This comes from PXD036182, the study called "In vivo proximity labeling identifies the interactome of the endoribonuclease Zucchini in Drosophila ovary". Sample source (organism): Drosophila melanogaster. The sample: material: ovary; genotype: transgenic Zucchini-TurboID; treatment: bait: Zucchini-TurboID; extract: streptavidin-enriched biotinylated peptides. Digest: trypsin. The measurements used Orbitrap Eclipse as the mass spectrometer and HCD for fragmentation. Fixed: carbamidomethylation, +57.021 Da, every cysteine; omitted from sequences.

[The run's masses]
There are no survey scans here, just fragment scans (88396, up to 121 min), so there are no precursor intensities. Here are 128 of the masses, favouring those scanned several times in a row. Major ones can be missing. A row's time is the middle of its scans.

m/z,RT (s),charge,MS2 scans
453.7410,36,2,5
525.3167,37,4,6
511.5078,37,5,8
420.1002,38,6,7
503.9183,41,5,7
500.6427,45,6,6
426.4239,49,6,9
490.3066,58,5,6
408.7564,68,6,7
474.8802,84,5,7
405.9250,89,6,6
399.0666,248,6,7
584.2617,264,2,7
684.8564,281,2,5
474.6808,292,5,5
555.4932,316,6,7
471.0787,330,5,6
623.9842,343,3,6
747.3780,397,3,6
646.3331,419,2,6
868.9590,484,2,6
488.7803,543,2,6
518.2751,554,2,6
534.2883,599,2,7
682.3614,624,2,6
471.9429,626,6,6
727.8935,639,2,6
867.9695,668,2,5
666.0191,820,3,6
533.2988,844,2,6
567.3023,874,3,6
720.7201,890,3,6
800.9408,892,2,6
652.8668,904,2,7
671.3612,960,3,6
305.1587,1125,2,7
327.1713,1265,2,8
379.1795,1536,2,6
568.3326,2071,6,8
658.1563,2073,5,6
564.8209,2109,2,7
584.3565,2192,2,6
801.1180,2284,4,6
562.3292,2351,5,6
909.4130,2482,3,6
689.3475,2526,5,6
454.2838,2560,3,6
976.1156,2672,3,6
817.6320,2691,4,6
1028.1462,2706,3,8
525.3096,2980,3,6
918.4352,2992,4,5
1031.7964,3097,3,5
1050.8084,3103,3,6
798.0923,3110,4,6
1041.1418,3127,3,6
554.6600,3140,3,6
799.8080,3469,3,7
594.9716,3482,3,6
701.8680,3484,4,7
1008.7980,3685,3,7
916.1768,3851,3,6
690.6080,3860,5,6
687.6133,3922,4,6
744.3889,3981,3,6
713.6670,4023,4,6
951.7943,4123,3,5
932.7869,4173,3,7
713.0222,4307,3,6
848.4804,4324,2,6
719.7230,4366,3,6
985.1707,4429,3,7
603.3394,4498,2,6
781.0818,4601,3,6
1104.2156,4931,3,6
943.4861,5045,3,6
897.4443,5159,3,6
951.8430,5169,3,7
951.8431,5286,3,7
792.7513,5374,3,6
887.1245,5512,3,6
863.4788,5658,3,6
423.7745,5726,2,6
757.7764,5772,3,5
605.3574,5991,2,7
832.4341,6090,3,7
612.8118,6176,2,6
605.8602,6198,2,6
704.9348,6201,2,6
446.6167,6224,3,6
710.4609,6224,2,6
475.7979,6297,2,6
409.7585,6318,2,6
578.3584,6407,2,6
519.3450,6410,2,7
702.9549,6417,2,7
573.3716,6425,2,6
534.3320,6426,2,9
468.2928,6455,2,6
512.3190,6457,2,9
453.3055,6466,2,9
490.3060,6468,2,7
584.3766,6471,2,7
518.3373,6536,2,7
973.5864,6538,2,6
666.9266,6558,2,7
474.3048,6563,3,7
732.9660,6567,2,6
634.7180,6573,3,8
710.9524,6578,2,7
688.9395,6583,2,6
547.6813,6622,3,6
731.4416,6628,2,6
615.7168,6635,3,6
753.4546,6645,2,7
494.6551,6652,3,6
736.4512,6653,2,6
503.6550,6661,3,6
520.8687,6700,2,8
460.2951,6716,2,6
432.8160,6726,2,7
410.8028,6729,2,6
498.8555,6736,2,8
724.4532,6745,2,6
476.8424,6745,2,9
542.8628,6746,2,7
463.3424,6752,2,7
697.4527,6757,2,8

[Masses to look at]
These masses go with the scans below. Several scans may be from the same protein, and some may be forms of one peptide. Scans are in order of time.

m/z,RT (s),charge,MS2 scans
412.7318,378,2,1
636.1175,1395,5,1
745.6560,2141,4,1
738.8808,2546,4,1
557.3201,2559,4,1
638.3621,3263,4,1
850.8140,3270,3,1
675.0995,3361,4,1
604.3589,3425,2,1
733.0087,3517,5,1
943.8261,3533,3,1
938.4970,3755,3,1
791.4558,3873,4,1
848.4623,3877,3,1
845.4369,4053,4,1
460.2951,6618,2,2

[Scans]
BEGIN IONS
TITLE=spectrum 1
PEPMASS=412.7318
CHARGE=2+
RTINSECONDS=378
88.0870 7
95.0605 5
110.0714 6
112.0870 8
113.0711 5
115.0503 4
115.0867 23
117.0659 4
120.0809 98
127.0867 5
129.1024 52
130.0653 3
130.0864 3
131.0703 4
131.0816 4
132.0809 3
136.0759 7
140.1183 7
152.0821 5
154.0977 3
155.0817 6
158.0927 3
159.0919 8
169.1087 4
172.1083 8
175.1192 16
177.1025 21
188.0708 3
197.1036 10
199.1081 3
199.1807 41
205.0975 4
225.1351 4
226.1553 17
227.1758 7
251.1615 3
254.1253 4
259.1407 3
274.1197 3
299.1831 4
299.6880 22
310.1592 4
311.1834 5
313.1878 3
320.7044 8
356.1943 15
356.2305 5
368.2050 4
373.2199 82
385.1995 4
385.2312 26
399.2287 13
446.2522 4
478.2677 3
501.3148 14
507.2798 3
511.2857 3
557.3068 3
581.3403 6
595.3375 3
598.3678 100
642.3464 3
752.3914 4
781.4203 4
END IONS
Candidates: none found

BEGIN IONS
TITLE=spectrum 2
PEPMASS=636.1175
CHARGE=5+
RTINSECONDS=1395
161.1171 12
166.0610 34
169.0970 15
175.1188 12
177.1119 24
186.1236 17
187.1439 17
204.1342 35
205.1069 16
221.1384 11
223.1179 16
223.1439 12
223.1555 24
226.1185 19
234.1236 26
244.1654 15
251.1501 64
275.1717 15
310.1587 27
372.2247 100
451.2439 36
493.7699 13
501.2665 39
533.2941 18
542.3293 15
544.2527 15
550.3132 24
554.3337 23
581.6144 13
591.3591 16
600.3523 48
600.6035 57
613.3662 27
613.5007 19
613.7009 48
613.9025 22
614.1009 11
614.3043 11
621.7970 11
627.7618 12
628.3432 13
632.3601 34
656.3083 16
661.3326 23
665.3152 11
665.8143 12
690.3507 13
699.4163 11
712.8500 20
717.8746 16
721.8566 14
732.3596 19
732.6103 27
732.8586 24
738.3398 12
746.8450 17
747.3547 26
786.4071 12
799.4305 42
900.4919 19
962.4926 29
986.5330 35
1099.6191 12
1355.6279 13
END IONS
Candidates:
1. IHNEERAFGSTLSYHIACKYGEAGLPAGK (0.90)
Protein: Glutamate synthase [NADH] (Glts, M9NFH8)
Peak annotations: 372.2247 y4, 251.1501 b2, 613.7009 y28^5 M+1, 799.4305 y9, 204.1342 y2, 962.4926 y10, 613.3662 y7, 223.1555 a2, 661.3326 y13^2, 613.9025 y28^5 M+2, 712.8500 b13-H2O^2, 613.5007 y28^5, 226.1185 int(PAG), 186.1236 y2-H2O, 717.8746 y14^2, 542.3293 y6, 275.1717 y3, 721.8566 b13^2, 581.6144 b15^3, 786.4071 y15^2, 614.1009 y28^5 M+3, 621.7970 b11^2

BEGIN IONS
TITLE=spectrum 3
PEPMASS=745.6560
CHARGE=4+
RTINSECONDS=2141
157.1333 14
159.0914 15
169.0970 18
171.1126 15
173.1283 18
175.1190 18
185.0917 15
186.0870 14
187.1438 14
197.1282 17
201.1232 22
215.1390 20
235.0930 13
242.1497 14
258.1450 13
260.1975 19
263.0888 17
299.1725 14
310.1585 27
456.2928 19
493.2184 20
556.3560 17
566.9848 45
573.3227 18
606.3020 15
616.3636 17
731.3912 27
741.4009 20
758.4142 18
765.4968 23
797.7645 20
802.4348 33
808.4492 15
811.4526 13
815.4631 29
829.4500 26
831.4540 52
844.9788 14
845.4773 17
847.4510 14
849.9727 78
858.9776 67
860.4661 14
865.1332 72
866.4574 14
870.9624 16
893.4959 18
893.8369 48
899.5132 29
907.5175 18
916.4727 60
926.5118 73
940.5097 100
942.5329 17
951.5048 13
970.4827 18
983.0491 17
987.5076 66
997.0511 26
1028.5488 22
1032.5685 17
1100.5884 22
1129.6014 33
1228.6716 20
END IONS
Candidates:
1. RSAIKQVASGRFGVTASYLANADDLQIK (0.90)
Protein: Glutamate synthase [NADH] (Glts, M9NFH8)
Peak annotations: 940.5097 b18^2, 849.9727 b17-H2O^2, 858.9776 b17^2, 987.5076 y9, 916.4727 y8, 802.4348 y7, 815.4631 b16^2, 731.3912 y6, 997.0511 b19^2, 1100.5884 y10, 741.4009 precursor-NH3^4, 260.1975 y2, 970.4827 y9-NH3, 1032.5685 b20^2, 616.3636 y5, 556.3560 b5, 299.1725 int(QVA), 258.1450 int(VAS)

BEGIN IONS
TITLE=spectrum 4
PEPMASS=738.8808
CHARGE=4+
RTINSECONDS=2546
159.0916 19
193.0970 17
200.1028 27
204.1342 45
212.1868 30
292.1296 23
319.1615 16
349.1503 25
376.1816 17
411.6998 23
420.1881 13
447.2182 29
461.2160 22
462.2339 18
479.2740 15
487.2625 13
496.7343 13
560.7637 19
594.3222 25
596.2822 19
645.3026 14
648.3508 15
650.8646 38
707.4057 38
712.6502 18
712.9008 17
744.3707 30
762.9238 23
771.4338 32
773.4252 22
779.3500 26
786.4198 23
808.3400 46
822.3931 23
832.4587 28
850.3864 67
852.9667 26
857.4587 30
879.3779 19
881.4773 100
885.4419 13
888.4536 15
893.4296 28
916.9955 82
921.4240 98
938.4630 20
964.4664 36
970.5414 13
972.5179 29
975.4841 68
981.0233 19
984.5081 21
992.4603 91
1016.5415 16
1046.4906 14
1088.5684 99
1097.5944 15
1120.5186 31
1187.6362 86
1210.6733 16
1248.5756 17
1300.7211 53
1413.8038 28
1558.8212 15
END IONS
Candidates:
1. ICREGYAAAQAGYQLLVISDRGAGIDGK (0.99)
Protein: Glutamate synthase [NADH] (Glts, M9NFH8)
Peak annotations: 881.4773 y17^2, 1088.5684 y11, 921.4240 b8, 992.4603 b9, 1187.6362 y12, 916.9955 y18^2, 975.4841 y10, 850.3864 b7, 1300.7211 y13, 204.1342 y2, 707.4057 y14^2, 650.8646 y13^2, 964.4664 a9, 771.4338 y15^2, 1120.5186 b10, 972.5179 y19-NH3^2, 1413.8038 y14, 893.4296 a8, 200.1028 int(AQ), 852.9667 y16^2, 779.3500 b6, 349.1503 int(GYQ), 594.3222 y12^2, 822.3931 a7, 292.1296 int(YQ), 762.9238 y15-NH3^2, 773.4252 y8, 461.2160 b8^2, 560.7637 b10^2, 981.0233 y19^2, 596.2822 b11^2, 462.2339 int(GYQL), 1248.5756 b12, 1016.5415 y20^2, 319.1615 y3, 888.4536 y9, 496.7343 b9^2, 420.1881 int(QAGY)
Probable second peptide in the scan: KINCEVIGCSTDSQFTHLAWINTPR (4+, m/z 737.61): 487.2625 y4, 645.3026 b5, 744.3707 b6, 786.4198 y6, 857.4587 b7, 970.5414 y8

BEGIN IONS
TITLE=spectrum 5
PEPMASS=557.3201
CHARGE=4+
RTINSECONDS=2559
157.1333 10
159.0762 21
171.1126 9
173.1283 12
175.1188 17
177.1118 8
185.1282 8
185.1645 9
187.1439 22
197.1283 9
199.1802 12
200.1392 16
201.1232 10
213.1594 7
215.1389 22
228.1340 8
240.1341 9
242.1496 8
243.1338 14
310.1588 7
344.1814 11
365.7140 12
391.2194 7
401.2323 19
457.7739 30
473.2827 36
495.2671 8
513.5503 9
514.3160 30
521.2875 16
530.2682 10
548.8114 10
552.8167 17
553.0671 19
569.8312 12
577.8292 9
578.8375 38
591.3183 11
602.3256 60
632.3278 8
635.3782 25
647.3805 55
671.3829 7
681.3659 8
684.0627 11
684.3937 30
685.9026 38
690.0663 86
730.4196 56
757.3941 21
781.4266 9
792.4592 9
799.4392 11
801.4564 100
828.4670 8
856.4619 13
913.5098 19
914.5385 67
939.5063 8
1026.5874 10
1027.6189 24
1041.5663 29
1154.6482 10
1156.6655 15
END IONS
Candidates:
1. GTQSRIGGVTLEILAKEGLQR (0.99)
Protein: Glutamate synthase [NADH] (Glts, M9NFH8)
Peak annotations: 801.4564 y7, 690.0663 y19^3, 914.5385 y8, 602.3256 y5, 730.4196 y6, 647.3805 y18^3, 685.9026 y12^2, 578.8375 y10^2, 473.2827 y4, 457.7739 y8^2, 514.3160 y9^2, 635.3782 y11^2, 1027.6189 y9, 215.1389 int(TL), 187.1439 int(TL-CO), 757.3941 b8, 159.0762 b2, 401.2323 y7^2, 553.0671 precursor-NH3^4, 175.1188 y1, 552.8167 precursor-H2O^4, 200.1392 int(AK), 1156.6655 y10, 243.1338 int(LE), 856.4619 b9, 365.7140 y6^2, 173.1283 int(VT-CO), 569.8312 y10-H2O^2, 591.3183 b12-H2O^2, 344.1814 int(TLE), 201.1232 int(VT), 157.1333 int(LA-CO), 530.2682 b5, 197.1283 int(TL-H2O), 171.1126 int(IG), 792.4592 y15^2, 828.4670 a9, 185.1282 int(LA), 228.1340 int(IGG), 242.1496 int(LQ), 939.5063 b10-H2O

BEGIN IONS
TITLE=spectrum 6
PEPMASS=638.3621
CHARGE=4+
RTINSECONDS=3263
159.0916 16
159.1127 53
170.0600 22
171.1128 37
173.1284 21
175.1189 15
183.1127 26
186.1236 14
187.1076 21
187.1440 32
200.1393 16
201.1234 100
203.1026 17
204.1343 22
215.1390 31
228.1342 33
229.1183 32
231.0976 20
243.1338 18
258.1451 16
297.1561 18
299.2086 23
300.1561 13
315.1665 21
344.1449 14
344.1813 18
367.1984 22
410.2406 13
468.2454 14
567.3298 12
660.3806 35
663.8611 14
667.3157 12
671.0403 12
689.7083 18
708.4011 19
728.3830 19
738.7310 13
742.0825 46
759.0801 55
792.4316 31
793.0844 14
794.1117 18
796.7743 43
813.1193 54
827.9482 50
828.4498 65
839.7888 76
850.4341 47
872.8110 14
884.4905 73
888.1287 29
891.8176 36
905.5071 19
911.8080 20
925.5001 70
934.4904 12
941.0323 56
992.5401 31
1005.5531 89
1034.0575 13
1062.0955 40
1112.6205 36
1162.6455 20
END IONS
Candidates:
1. IGGVTLEILAKEGLQRYQLTYGK (0.99)
Protein: Glutamate synthase [NADH] (Glts, M9NFH8)
Peak annotations: 1005.5531 y17^2, 884.4905 y15^2, 828.4498 y14^2 M+1, 941.0323 y16^2, 813.1193 y22^3, 827.9482 y14^2, 742.0825 y19^3, 1062.0955 y18^2, 171.1128 b2, 1112.6205 y19^2, 228.1342 b3, 792.4316 y13^2, 367.1984 y3, 204.1343 y2, 315.1665 int(KEG), 187.1076 y2-NH3, 728.3830 y12^2, 708.4011 y18^3, 297.1561 int(KEG-H2O), 344.1813 int(TLE), 794.1117 y21^3, 258.1451 int(GVT), 200.1393 a3, 186.1236 y2-H2O, 468.2454 y4, 663.8611 y11^2, 300.1561 int(EGL), 410.2406 b5-H2O

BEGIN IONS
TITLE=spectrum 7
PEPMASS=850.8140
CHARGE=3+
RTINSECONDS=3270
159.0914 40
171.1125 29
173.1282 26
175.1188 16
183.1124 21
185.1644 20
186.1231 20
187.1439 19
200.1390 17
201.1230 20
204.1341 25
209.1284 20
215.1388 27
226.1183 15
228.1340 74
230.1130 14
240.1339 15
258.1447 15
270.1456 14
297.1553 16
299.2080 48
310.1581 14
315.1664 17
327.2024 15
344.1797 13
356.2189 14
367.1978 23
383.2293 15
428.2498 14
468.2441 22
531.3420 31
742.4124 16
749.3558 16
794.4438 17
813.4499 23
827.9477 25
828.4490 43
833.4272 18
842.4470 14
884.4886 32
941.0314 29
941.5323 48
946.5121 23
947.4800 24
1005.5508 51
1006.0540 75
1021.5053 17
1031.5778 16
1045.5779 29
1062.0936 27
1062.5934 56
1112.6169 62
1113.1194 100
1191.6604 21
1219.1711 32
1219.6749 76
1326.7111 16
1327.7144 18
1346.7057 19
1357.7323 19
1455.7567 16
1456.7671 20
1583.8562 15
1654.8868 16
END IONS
Same neutral mass as scan 6, at another charge and at about the same time. Shared peaks include scan 6's y3, y4, y14^2, y15^2, y16^2, y17^2, y18^2 and y19^2.
Candidates:
1. IGGVTLEILAKEGLQRYQLTYGK (0.99)
Protein: Glutamate synthase [NADH] (Glts, M9NFH8)
Peak annotations: 1113.1194 y19^2 M+1, 1219.6749 y22^2 M+1, 1006.0540 y17^2 M+1, 228.1340 b3, 1112.6169 y19^2, 1062.5934 y18^2 M+1, 1005.5508 y17^2, 941.5323 y16^2 M+1, 299.2080 a4, 828.4490 y14^2 M+1, 884.4886 y15^2, 1219.1711 y22^2, 941.0314 y16^2, 171.1125 b2, 1062.0936 y18^2, 827.9477 y14^2, 204.1341 y2, 367.1978 y3, 468.2441 y4, 186.1231 y2-H2O, 1456.7671 y12 M+1, 1327.7144 y11 M+1, 200.1390 a3, 315.1664 int(KEG), 1654.8868 y14, 297.1553 int(KEG-H2O), 1326.7111 y11, 1455.7567 y12, 258.1447 int(GVT), 327.2024 b4, 1583.8562 y13, 240.1339 int(GVT-H2O), 356.2189 int(LEI), 428.2498 b5, 344.1797 int(TLE)

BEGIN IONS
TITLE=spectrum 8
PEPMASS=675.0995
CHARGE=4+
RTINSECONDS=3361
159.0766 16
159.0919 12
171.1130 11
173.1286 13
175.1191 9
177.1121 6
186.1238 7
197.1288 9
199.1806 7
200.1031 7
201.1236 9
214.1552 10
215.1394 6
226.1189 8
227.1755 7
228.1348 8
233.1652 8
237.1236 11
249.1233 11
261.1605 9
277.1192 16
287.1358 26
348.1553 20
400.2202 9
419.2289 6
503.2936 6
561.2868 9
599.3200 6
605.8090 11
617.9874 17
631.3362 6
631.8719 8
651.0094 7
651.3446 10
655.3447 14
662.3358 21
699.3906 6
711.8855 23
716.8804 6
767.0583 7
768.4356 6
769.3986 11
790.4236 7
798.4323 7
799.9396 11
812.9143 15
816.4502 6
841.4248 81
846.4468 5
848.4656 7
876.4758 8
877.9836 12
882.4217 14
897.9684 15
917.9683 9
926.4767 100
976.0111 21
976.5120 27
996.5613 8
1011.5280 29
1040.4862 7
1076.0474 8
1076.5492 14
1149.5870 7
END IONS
Candidates:
1. SAQIFEAVGLGSDLVAKCFRGTQSR (0.99)
Protein: Glutamate synthase [NADH] (Glts, M9NFH8)
Peak annotations: 926.4767 y17^2, 841.4248 y15^2, 1011.5280 y19^2, 976.5120 y18^2 M+1, 287.1358 b3, 711.8855 y12^2, 976.0111 y18^2, 348.1553 int(FEA), 617.9874 y17^3, 277.1192 int(FE), 159.0766 b2, 897.9684 y16^2, 812.9143 y14^2, 655.3447 y11^2, 1076.5492 y20^2 M+1, 237.1236 y4-H2O^2, 171.1130 int(AV), 605.8090 y10^2, 769.3986 y13^2, 249.1233 int(FE-CO), 651.3446 y18^3 M+1, 175.1191 y1, 917.9683 y17-NH3^2, 561.2868 y15^3, 261.1605 int(IF), 400.2202 b4, 1076.0474 y20^2, 228.1348 int(AVG), 233.1652 int(IF-CO), 1149.5870 y21^2, 651.0094 y18^3, 200.1031 int(AQ)

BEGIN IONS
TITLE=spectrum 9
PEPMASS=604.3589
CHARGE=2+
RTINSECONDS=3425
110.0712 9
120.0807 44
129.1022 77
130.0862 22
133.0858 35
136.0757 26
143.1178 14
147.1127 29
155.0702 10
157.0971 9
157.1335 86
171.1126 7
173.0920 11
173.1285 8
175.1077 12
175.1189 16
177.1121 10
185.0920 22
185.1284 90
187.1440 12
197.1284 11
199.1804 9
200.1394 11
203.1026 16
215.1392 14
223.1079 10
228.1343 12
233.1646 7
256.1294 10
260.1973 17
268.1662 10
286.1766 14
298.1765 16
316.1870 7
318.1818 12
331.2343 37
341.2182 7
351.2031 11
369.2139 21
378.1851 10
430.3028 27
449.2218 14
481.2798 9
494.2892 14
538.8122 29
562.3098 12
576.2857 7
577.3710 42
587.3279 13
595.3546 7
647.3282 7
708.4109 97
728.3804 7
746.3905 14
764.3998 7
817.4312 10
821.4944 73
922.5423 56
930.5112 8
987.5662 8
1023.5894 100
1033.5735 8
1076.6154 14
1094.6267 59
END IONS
Candidates:
1. IATTLMFVALK (0.99)
Protein: THO complex subunit 5 (thoc5, Q9W1F4)
Peak annotations: 1023.5894 y9, 708.4109 y6, 185.1284 b2, 157.1335 a2, 129.1022 y1-H2O, 821.4944 y7, 1094.6267 y10, 922.5423 y8, 120.0807 imm. F, 577.3710 y5, 331.2343 y3, 147.1127 y1, 538.8122 y10-H2O^2, 430.3028 y4, 185.0920 int(TT-H2O), 130.0862 y1-NH3, 369.2139 b4-H2O, 260.1973 y2, 203.1026 int(TT), 298.1765 int(TTL-H2O), 215.1392 int(TL), 143.1178 int(VA-CO), 286.1766 b3, 449.2218 int(MFVA), 1076.6154 y10-H2O, 318.1818 int(FVA), 175.1077 int(TT-CO), 187.1440 int(TL-CO), 197.1284 int(TL-H2O), 173.0920 int(AT), 378.1851 int(MFV), 268.1662 b3-H2O, 930.5112 b9-H2O, 171.1126 int(VA), 316.1870 int(TTL), 595.3546 precursor-H2O^2

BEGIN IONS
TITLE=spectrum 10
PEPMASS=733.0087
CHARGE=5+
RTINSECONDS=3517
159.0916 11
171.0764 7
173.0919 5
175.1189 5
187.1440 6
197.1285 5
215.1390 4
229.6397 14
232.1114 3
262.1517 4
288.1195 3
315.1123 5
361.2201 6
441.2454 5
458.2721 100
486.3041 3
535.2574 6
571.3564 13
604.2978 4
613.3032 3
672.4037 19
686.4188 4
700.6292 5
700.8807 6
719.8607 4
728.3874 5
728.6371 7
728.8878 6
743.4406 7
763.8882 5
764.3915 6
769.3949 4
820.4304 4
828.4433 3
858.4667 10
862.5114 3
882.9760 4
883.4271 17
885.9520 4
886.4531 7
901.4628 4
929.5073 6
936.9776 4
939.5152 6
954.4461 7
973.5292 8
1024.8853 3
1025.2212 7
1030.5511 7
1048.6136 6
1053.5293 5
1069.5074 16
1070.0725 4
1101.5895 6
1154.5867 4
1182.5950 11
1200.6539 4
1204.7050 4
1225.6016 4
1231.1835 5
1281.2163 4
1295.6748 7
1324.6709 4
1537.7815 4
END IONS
Candidates: no reliable match

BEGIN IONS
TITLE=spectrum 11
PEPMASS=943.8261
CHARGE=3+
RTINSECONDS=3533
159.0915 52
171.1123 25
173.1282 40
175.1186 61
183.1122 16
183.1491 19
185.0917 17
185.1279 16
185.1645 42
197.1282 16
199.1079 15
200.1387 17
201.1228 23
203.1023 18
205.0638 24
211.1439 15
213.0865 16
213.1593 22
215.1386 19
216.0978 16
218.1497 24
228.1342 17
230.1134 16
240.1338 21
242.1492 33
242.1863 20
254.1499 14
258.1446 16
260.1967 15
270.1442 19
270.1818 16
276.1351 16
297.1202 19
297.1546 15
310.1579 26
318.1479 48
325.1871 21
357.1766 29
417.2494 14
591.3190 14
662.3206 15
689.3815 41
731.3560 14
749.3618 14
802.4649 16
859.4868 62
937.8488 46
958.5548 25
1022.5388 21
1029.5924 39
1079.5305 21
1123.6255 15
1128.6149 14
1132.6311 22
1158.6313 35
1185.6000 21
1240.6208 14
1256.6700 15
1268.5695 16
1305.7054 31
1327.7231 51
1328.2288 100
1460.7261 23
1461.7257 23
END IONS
Candidates:
1. M(+15.99)GISTLQSYKSAQIFEAVGLGSDLVAK (0.90)
Protein: Glutamate synthase [NADH] (Glts, M9NFH8)
Peak annotations: 859.4868 y9, 318.1479 b3, 689.3815 y7, 1029.5924 y11, 1158.6313 y12, 1305.7054 y13, 357.1766 int(EAVG), 958.5548 y10, 218.1497 y2, 205.0638 b2, 201.1228 y2-NH3, 240.1338 int(GIS-H2O), 200.1387 y2-H2O, 228.1342 int(AVG), 258.1446 int(GIS), 270.1818 int(VGL), 802.4649 y8, 1256.6700 y24^2, 254.1499 b3-CH4SO

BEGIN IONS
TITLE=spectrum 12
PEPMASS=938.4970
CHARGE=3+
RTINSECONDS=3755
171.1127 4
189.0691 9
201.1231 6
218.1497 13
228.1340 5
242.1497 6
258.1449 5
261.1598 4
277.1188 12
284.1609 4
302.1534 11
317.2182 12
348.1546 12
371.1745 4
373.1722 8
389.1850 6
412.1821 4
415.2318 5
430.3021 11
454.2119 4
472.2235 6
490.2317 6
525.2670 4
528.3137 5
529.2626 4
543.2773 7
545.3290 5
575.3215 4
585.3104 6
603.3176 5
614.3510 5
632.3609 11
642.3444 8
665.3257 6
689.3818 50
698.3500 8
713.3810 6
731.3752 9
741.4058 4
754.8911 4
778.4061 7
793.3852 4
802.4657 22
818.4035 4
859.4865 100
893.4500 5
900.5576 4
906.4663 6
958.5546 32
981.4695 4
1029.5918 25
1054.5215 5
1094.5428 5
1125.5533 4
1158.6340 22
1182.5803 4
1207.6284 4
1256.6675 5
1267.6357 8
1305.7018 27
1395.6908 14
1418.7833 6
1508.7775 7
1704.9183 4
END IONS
Compared with scan 11, this peptide measures about 15.99 Da lighter. Recurring here: that scan's y7, y8, y9, y10, y11, y12, y13 and y24^2. Shifted by that mass: scan 11's b3 to 302.1534.
Candidates:
1. MGISTLQSYKSAQIFEAVGLGSDLVAK (0.99)
Protein: Glutamate synthase [NADH] (Glts, M9NFH8)
Peak annotations: 859.4865 y9, 689.3818 y7, 958.5546 y10, 1305.7018 y13, 1029.5918 y11, 802.4657 y8, 1158.6340 y12, 1395.6908 b13, 218.1497 y2, 277.1188 int(FE), 317.2182 y3, 348.1546 int(FEA), 430.3021 y4, 632.3609 y6, 302.1534 b3, 731.3752 b7, 189.0691 b2, 1267.6357 b12, 373.1722 int(LGSD), 698.3500 b13^2, 1508.7775 b14, 389.1850 b4, 585.3104 b6-H2O, 490.2317 b5, 201.1231 y2-NH3, 1418.7833 y14, 242.1497 int(LQ), 472.2235 b5-H2O, 545.3290 y5, 258.1449 int(GIS), 614.3510 y6-H2O, 415.2318 int(KSAQ), 1256.6675 y24^2, 603.3176 b6, 228.1340 int(AVG), 261.1598 int(IF), 818.4035 b8, 1704.9183 y17, 981.4695 b9, 371.1745 b4-H2O, 575.3215 a6, 754.8911 b14^2, 171.1127 int(GI)

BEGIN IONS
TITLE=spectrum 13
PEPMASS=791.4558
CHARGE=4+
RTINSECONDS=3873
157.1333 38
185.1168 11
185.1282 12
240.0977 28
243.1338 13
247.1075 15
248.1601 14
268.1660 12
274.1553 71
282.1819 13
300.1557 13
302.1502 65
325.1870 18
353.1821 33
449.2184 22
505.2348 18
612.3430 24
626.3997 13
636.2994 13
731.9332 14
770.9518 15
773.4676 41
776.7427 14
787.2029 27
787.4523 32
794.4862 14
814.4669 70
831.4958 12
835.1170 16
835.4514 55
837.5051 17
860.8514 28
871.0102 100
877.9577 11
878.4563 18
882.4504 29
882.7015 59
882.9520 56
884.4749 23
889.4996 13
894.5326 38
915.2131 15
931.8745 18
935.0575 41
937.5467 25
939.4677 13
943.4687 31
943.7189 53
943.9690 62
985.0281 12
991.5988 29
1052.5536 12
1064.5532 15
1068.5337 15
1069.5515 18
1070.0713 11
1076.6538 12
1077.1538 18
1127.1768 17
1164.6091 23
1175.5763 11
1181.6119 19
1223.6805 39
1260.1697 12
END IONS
Candidates:
1. (-17.03)-QQLETAQKTGILKISLQRLQEFPLQLR (0.99)
Protein: GM01152p (Dmel\CG3040, Q9W3T9)
Peak annotations: 871.0102 y14^2, 814.4669 y13^2, 773.4676 y6, 935.0575 y15^2, 894.5326 y23^3, 353.1821 b3, 787.4523 precursor-NH3^4 M+1, 991.5988 y16^2, 240.0977 b2, 860.8514 y22^3, 787.2029 precursor-NH3^4, 937.5467 y24^3, 1181.6119 b11, 1077.1538 y18^2 M+1, 325.1870 a3, 1127.1768 y19^2, 1068.5337 b10, 770.9518 y12^2, 794.4862 y20^3, 636.2994 b6-H2O, 626.3997 y5, 1076.6538 y18^2

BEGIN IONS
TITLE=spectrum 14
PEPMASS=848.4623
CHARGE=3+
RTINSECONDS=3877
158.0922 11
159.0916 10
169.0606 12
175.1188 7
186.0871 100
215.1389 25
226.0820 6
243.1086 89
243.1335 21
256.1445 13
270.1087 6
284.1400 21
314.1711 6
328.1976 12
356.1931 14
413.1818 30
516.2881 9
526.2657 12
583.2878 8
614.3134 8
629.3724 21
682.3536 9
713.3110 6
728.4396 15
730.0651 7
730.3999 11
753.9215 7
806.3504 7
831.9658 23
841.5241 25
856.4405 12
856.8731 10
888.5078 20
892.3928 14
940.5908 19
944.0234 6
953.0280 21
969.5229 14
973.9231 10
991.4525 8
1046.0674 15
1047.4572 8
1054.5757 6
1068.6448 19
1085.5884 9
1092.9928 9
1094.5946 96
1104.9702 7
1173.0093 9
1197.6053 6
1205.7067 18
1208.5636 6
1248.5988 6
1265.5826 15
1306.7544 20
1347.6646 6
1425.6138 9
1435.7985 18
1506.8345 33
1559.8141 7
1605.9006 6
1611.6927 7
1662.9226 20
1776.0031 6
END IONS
Candidates:
1. NAGLPWELGVAETHQVLVLNNLR (0.99)
Protein: Glutamate synthase [NADH] (Glts, M9NFH8)
Peak annotations: 186.0871 b2, 1094.5946 y19^2, 243.1086 b3, 1506.8345 y13, 413.1818 int(PWE), 841.5241 y7, 831.9658 y15^2, 953.0280 y17^2, 284.1400 int(PW), 629.3724 y5, 1662.9226 y15, 888.5078 y16^2, 1306.7544 y11, 1068.6448 y9, 940.5908 y8, 1205.7067 y10, 1435.7985 y12, 728.4396 y6, 1046.0674 y18^2, 356.1931 b4, 256.1445 int(PW-CO), 169.0606 b2-NH3, 328.1976 a4, 526.2657 int(LPWE), 158.0922 a2, 159.0916 imm. W, 516.2881 y4, 682.3536 int(PWELGV), 1085.5884 y19-H2O^2, 583.2878 int(PWELG), 175.1188 y1, 753.9215 y13^2, 1605.9006 y14, 944.0234 y17-H2O^2, 226.0820 b3-NH3, 1776.0031 y16
Probable second peptide in the scan: IEAADDKLIVLDFYATWCGPCKEMESTVK (4+, m/z 848.16): 243.1335 b2, 314.1711 b3, 856.4405 b8, 969.5229 b9, 1208.5636 y10, 1265.5826 y11, 1425.6138 y12, 1611.6927 y13

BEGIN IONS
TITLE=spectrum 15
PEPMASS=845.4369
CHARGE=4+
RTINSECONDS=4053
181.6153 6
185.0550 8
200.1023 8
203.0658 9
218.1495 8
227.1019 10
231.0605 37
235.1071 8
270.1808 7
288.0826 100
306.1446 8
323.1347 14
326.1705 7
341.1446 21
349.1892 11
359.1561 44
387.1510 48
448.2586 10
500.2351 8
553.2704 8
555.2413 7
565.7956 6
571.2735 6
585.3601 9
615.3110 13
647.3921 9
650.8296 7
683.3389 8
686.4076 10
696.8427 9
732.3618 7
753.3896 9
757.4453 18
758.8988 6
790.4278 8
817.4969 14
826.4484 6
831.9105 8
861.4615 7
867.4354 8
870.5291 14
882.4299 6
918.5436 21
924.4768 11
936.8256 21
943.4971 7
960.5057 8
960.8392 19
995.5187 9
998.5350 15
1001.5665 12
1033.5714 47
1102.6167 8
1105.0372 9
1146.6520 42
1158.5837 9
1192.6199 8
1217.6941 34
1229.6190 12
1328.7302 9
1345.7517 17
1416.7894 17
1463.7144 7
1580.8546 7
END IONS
Candidates:
1. DDGVIAPEVNDKQIYAAYAQAIDTGIAKVMAK (0.99)
Protein: Glutamate synthase [NADH] (Glts, M9NFH8)
Peak annotations: 288.0826 b3, 387.1510 b4, 1033.5714 y10, 359.1561 a4, 1146.6520 y11, 231.0605 b2, 1217.6941 y12, 918.5436 y9, 936.8256 y26^3, 960.8392 y27^3 M+1, 1345.7517 y13, 1416.7894 y14, 817.4969 y8, 349.1892 y3, 227.1019 int(PE), 448.2586 y4, 203.0658 a2, 647.3921 y6, 1328.7302 y13-NH3, 235.1071 int(YA), 790.4278 y15^2, 218.1495 y2, 683.3389 int(PEVNDK), 500.2351 b5, 306.1446 int(YAA), 200.1023 int(AQ), 960.5057 y27^3, 861.4615 y17^2, 555.2413 int(PEVND), 270.1808 int(GVI), 326.1705 int(PEV), 571.2735 b6

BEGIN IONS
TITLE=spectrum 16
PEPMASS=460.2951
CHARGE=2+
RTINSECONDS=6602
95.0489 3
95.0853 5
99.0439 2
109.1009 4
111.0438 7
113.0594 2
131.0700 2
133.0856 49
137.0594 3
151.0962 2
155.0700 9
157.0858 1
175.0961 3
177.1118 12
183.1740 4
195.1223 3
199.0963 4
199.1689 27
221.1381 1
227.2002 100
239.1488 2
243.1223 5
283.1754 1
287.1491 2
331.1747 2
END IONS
Candidates: unassigned

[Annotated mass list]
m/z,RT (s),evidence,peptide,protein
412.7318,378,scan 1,unknown,-
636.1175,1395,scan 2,IHNEERAFGSTLSYHIACKYGEAGLPAGK,Glts
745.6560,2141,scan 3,RSAIKQVASGRFGVTASYLANADDLQIK,Glts
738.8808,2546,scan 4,ICREGYAAAQAGYQLLVISDRGAGIDGK,Glts
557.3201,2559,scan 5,GTQSRIGGVTLEILAKEGLQR,Glts
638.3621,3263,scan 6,IGGVTLEILAKEGLQRYQLTYGK,Glts
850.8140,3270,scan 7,IGGVTLEILAKEGLQRYQLTYGK,Glts
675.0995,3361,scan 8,SAQIFEAVGLGSDLVAKCFRGTQSR,Glts
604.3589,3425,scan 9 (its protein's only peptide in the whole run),IATTLMFVALK,thoc5 (rests on one peptide)
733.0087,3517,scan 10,unknown,-
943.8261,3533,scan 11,M(+15.99)GISTLQSYKSAQIFEAVGLGSDLVAK,Glts
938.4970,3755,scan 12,MGISTLQSYKSAQIFEAVGLGSDLVAK,Glts
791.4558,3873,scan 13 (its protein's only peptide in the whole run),(-17.03)-QQLETAQKTGILKISLQRLQEFPLQLR,GM01152p (Q9W3T9) (rests on one peptide)
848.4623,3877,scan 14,NAGLPWELGVAETHQVLVLNNLR,Glts
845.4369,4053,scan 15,DDGVIAPEVNDKQIYAAYAQAIDTGIAKVMAK,Glts
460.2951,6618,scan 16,unknown,-

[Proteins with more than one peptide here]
- Scans 2, 3, 4, 5, 6, 7, 8, 11, 12, 14 and 15: 9 peptides of Glutamate synthase [NADH] (Glts, M9NFH8). These scans cover residues 684-711, 776-865, 1005-1032, 1141-1163 and 1340-1368 of its 2115 residues.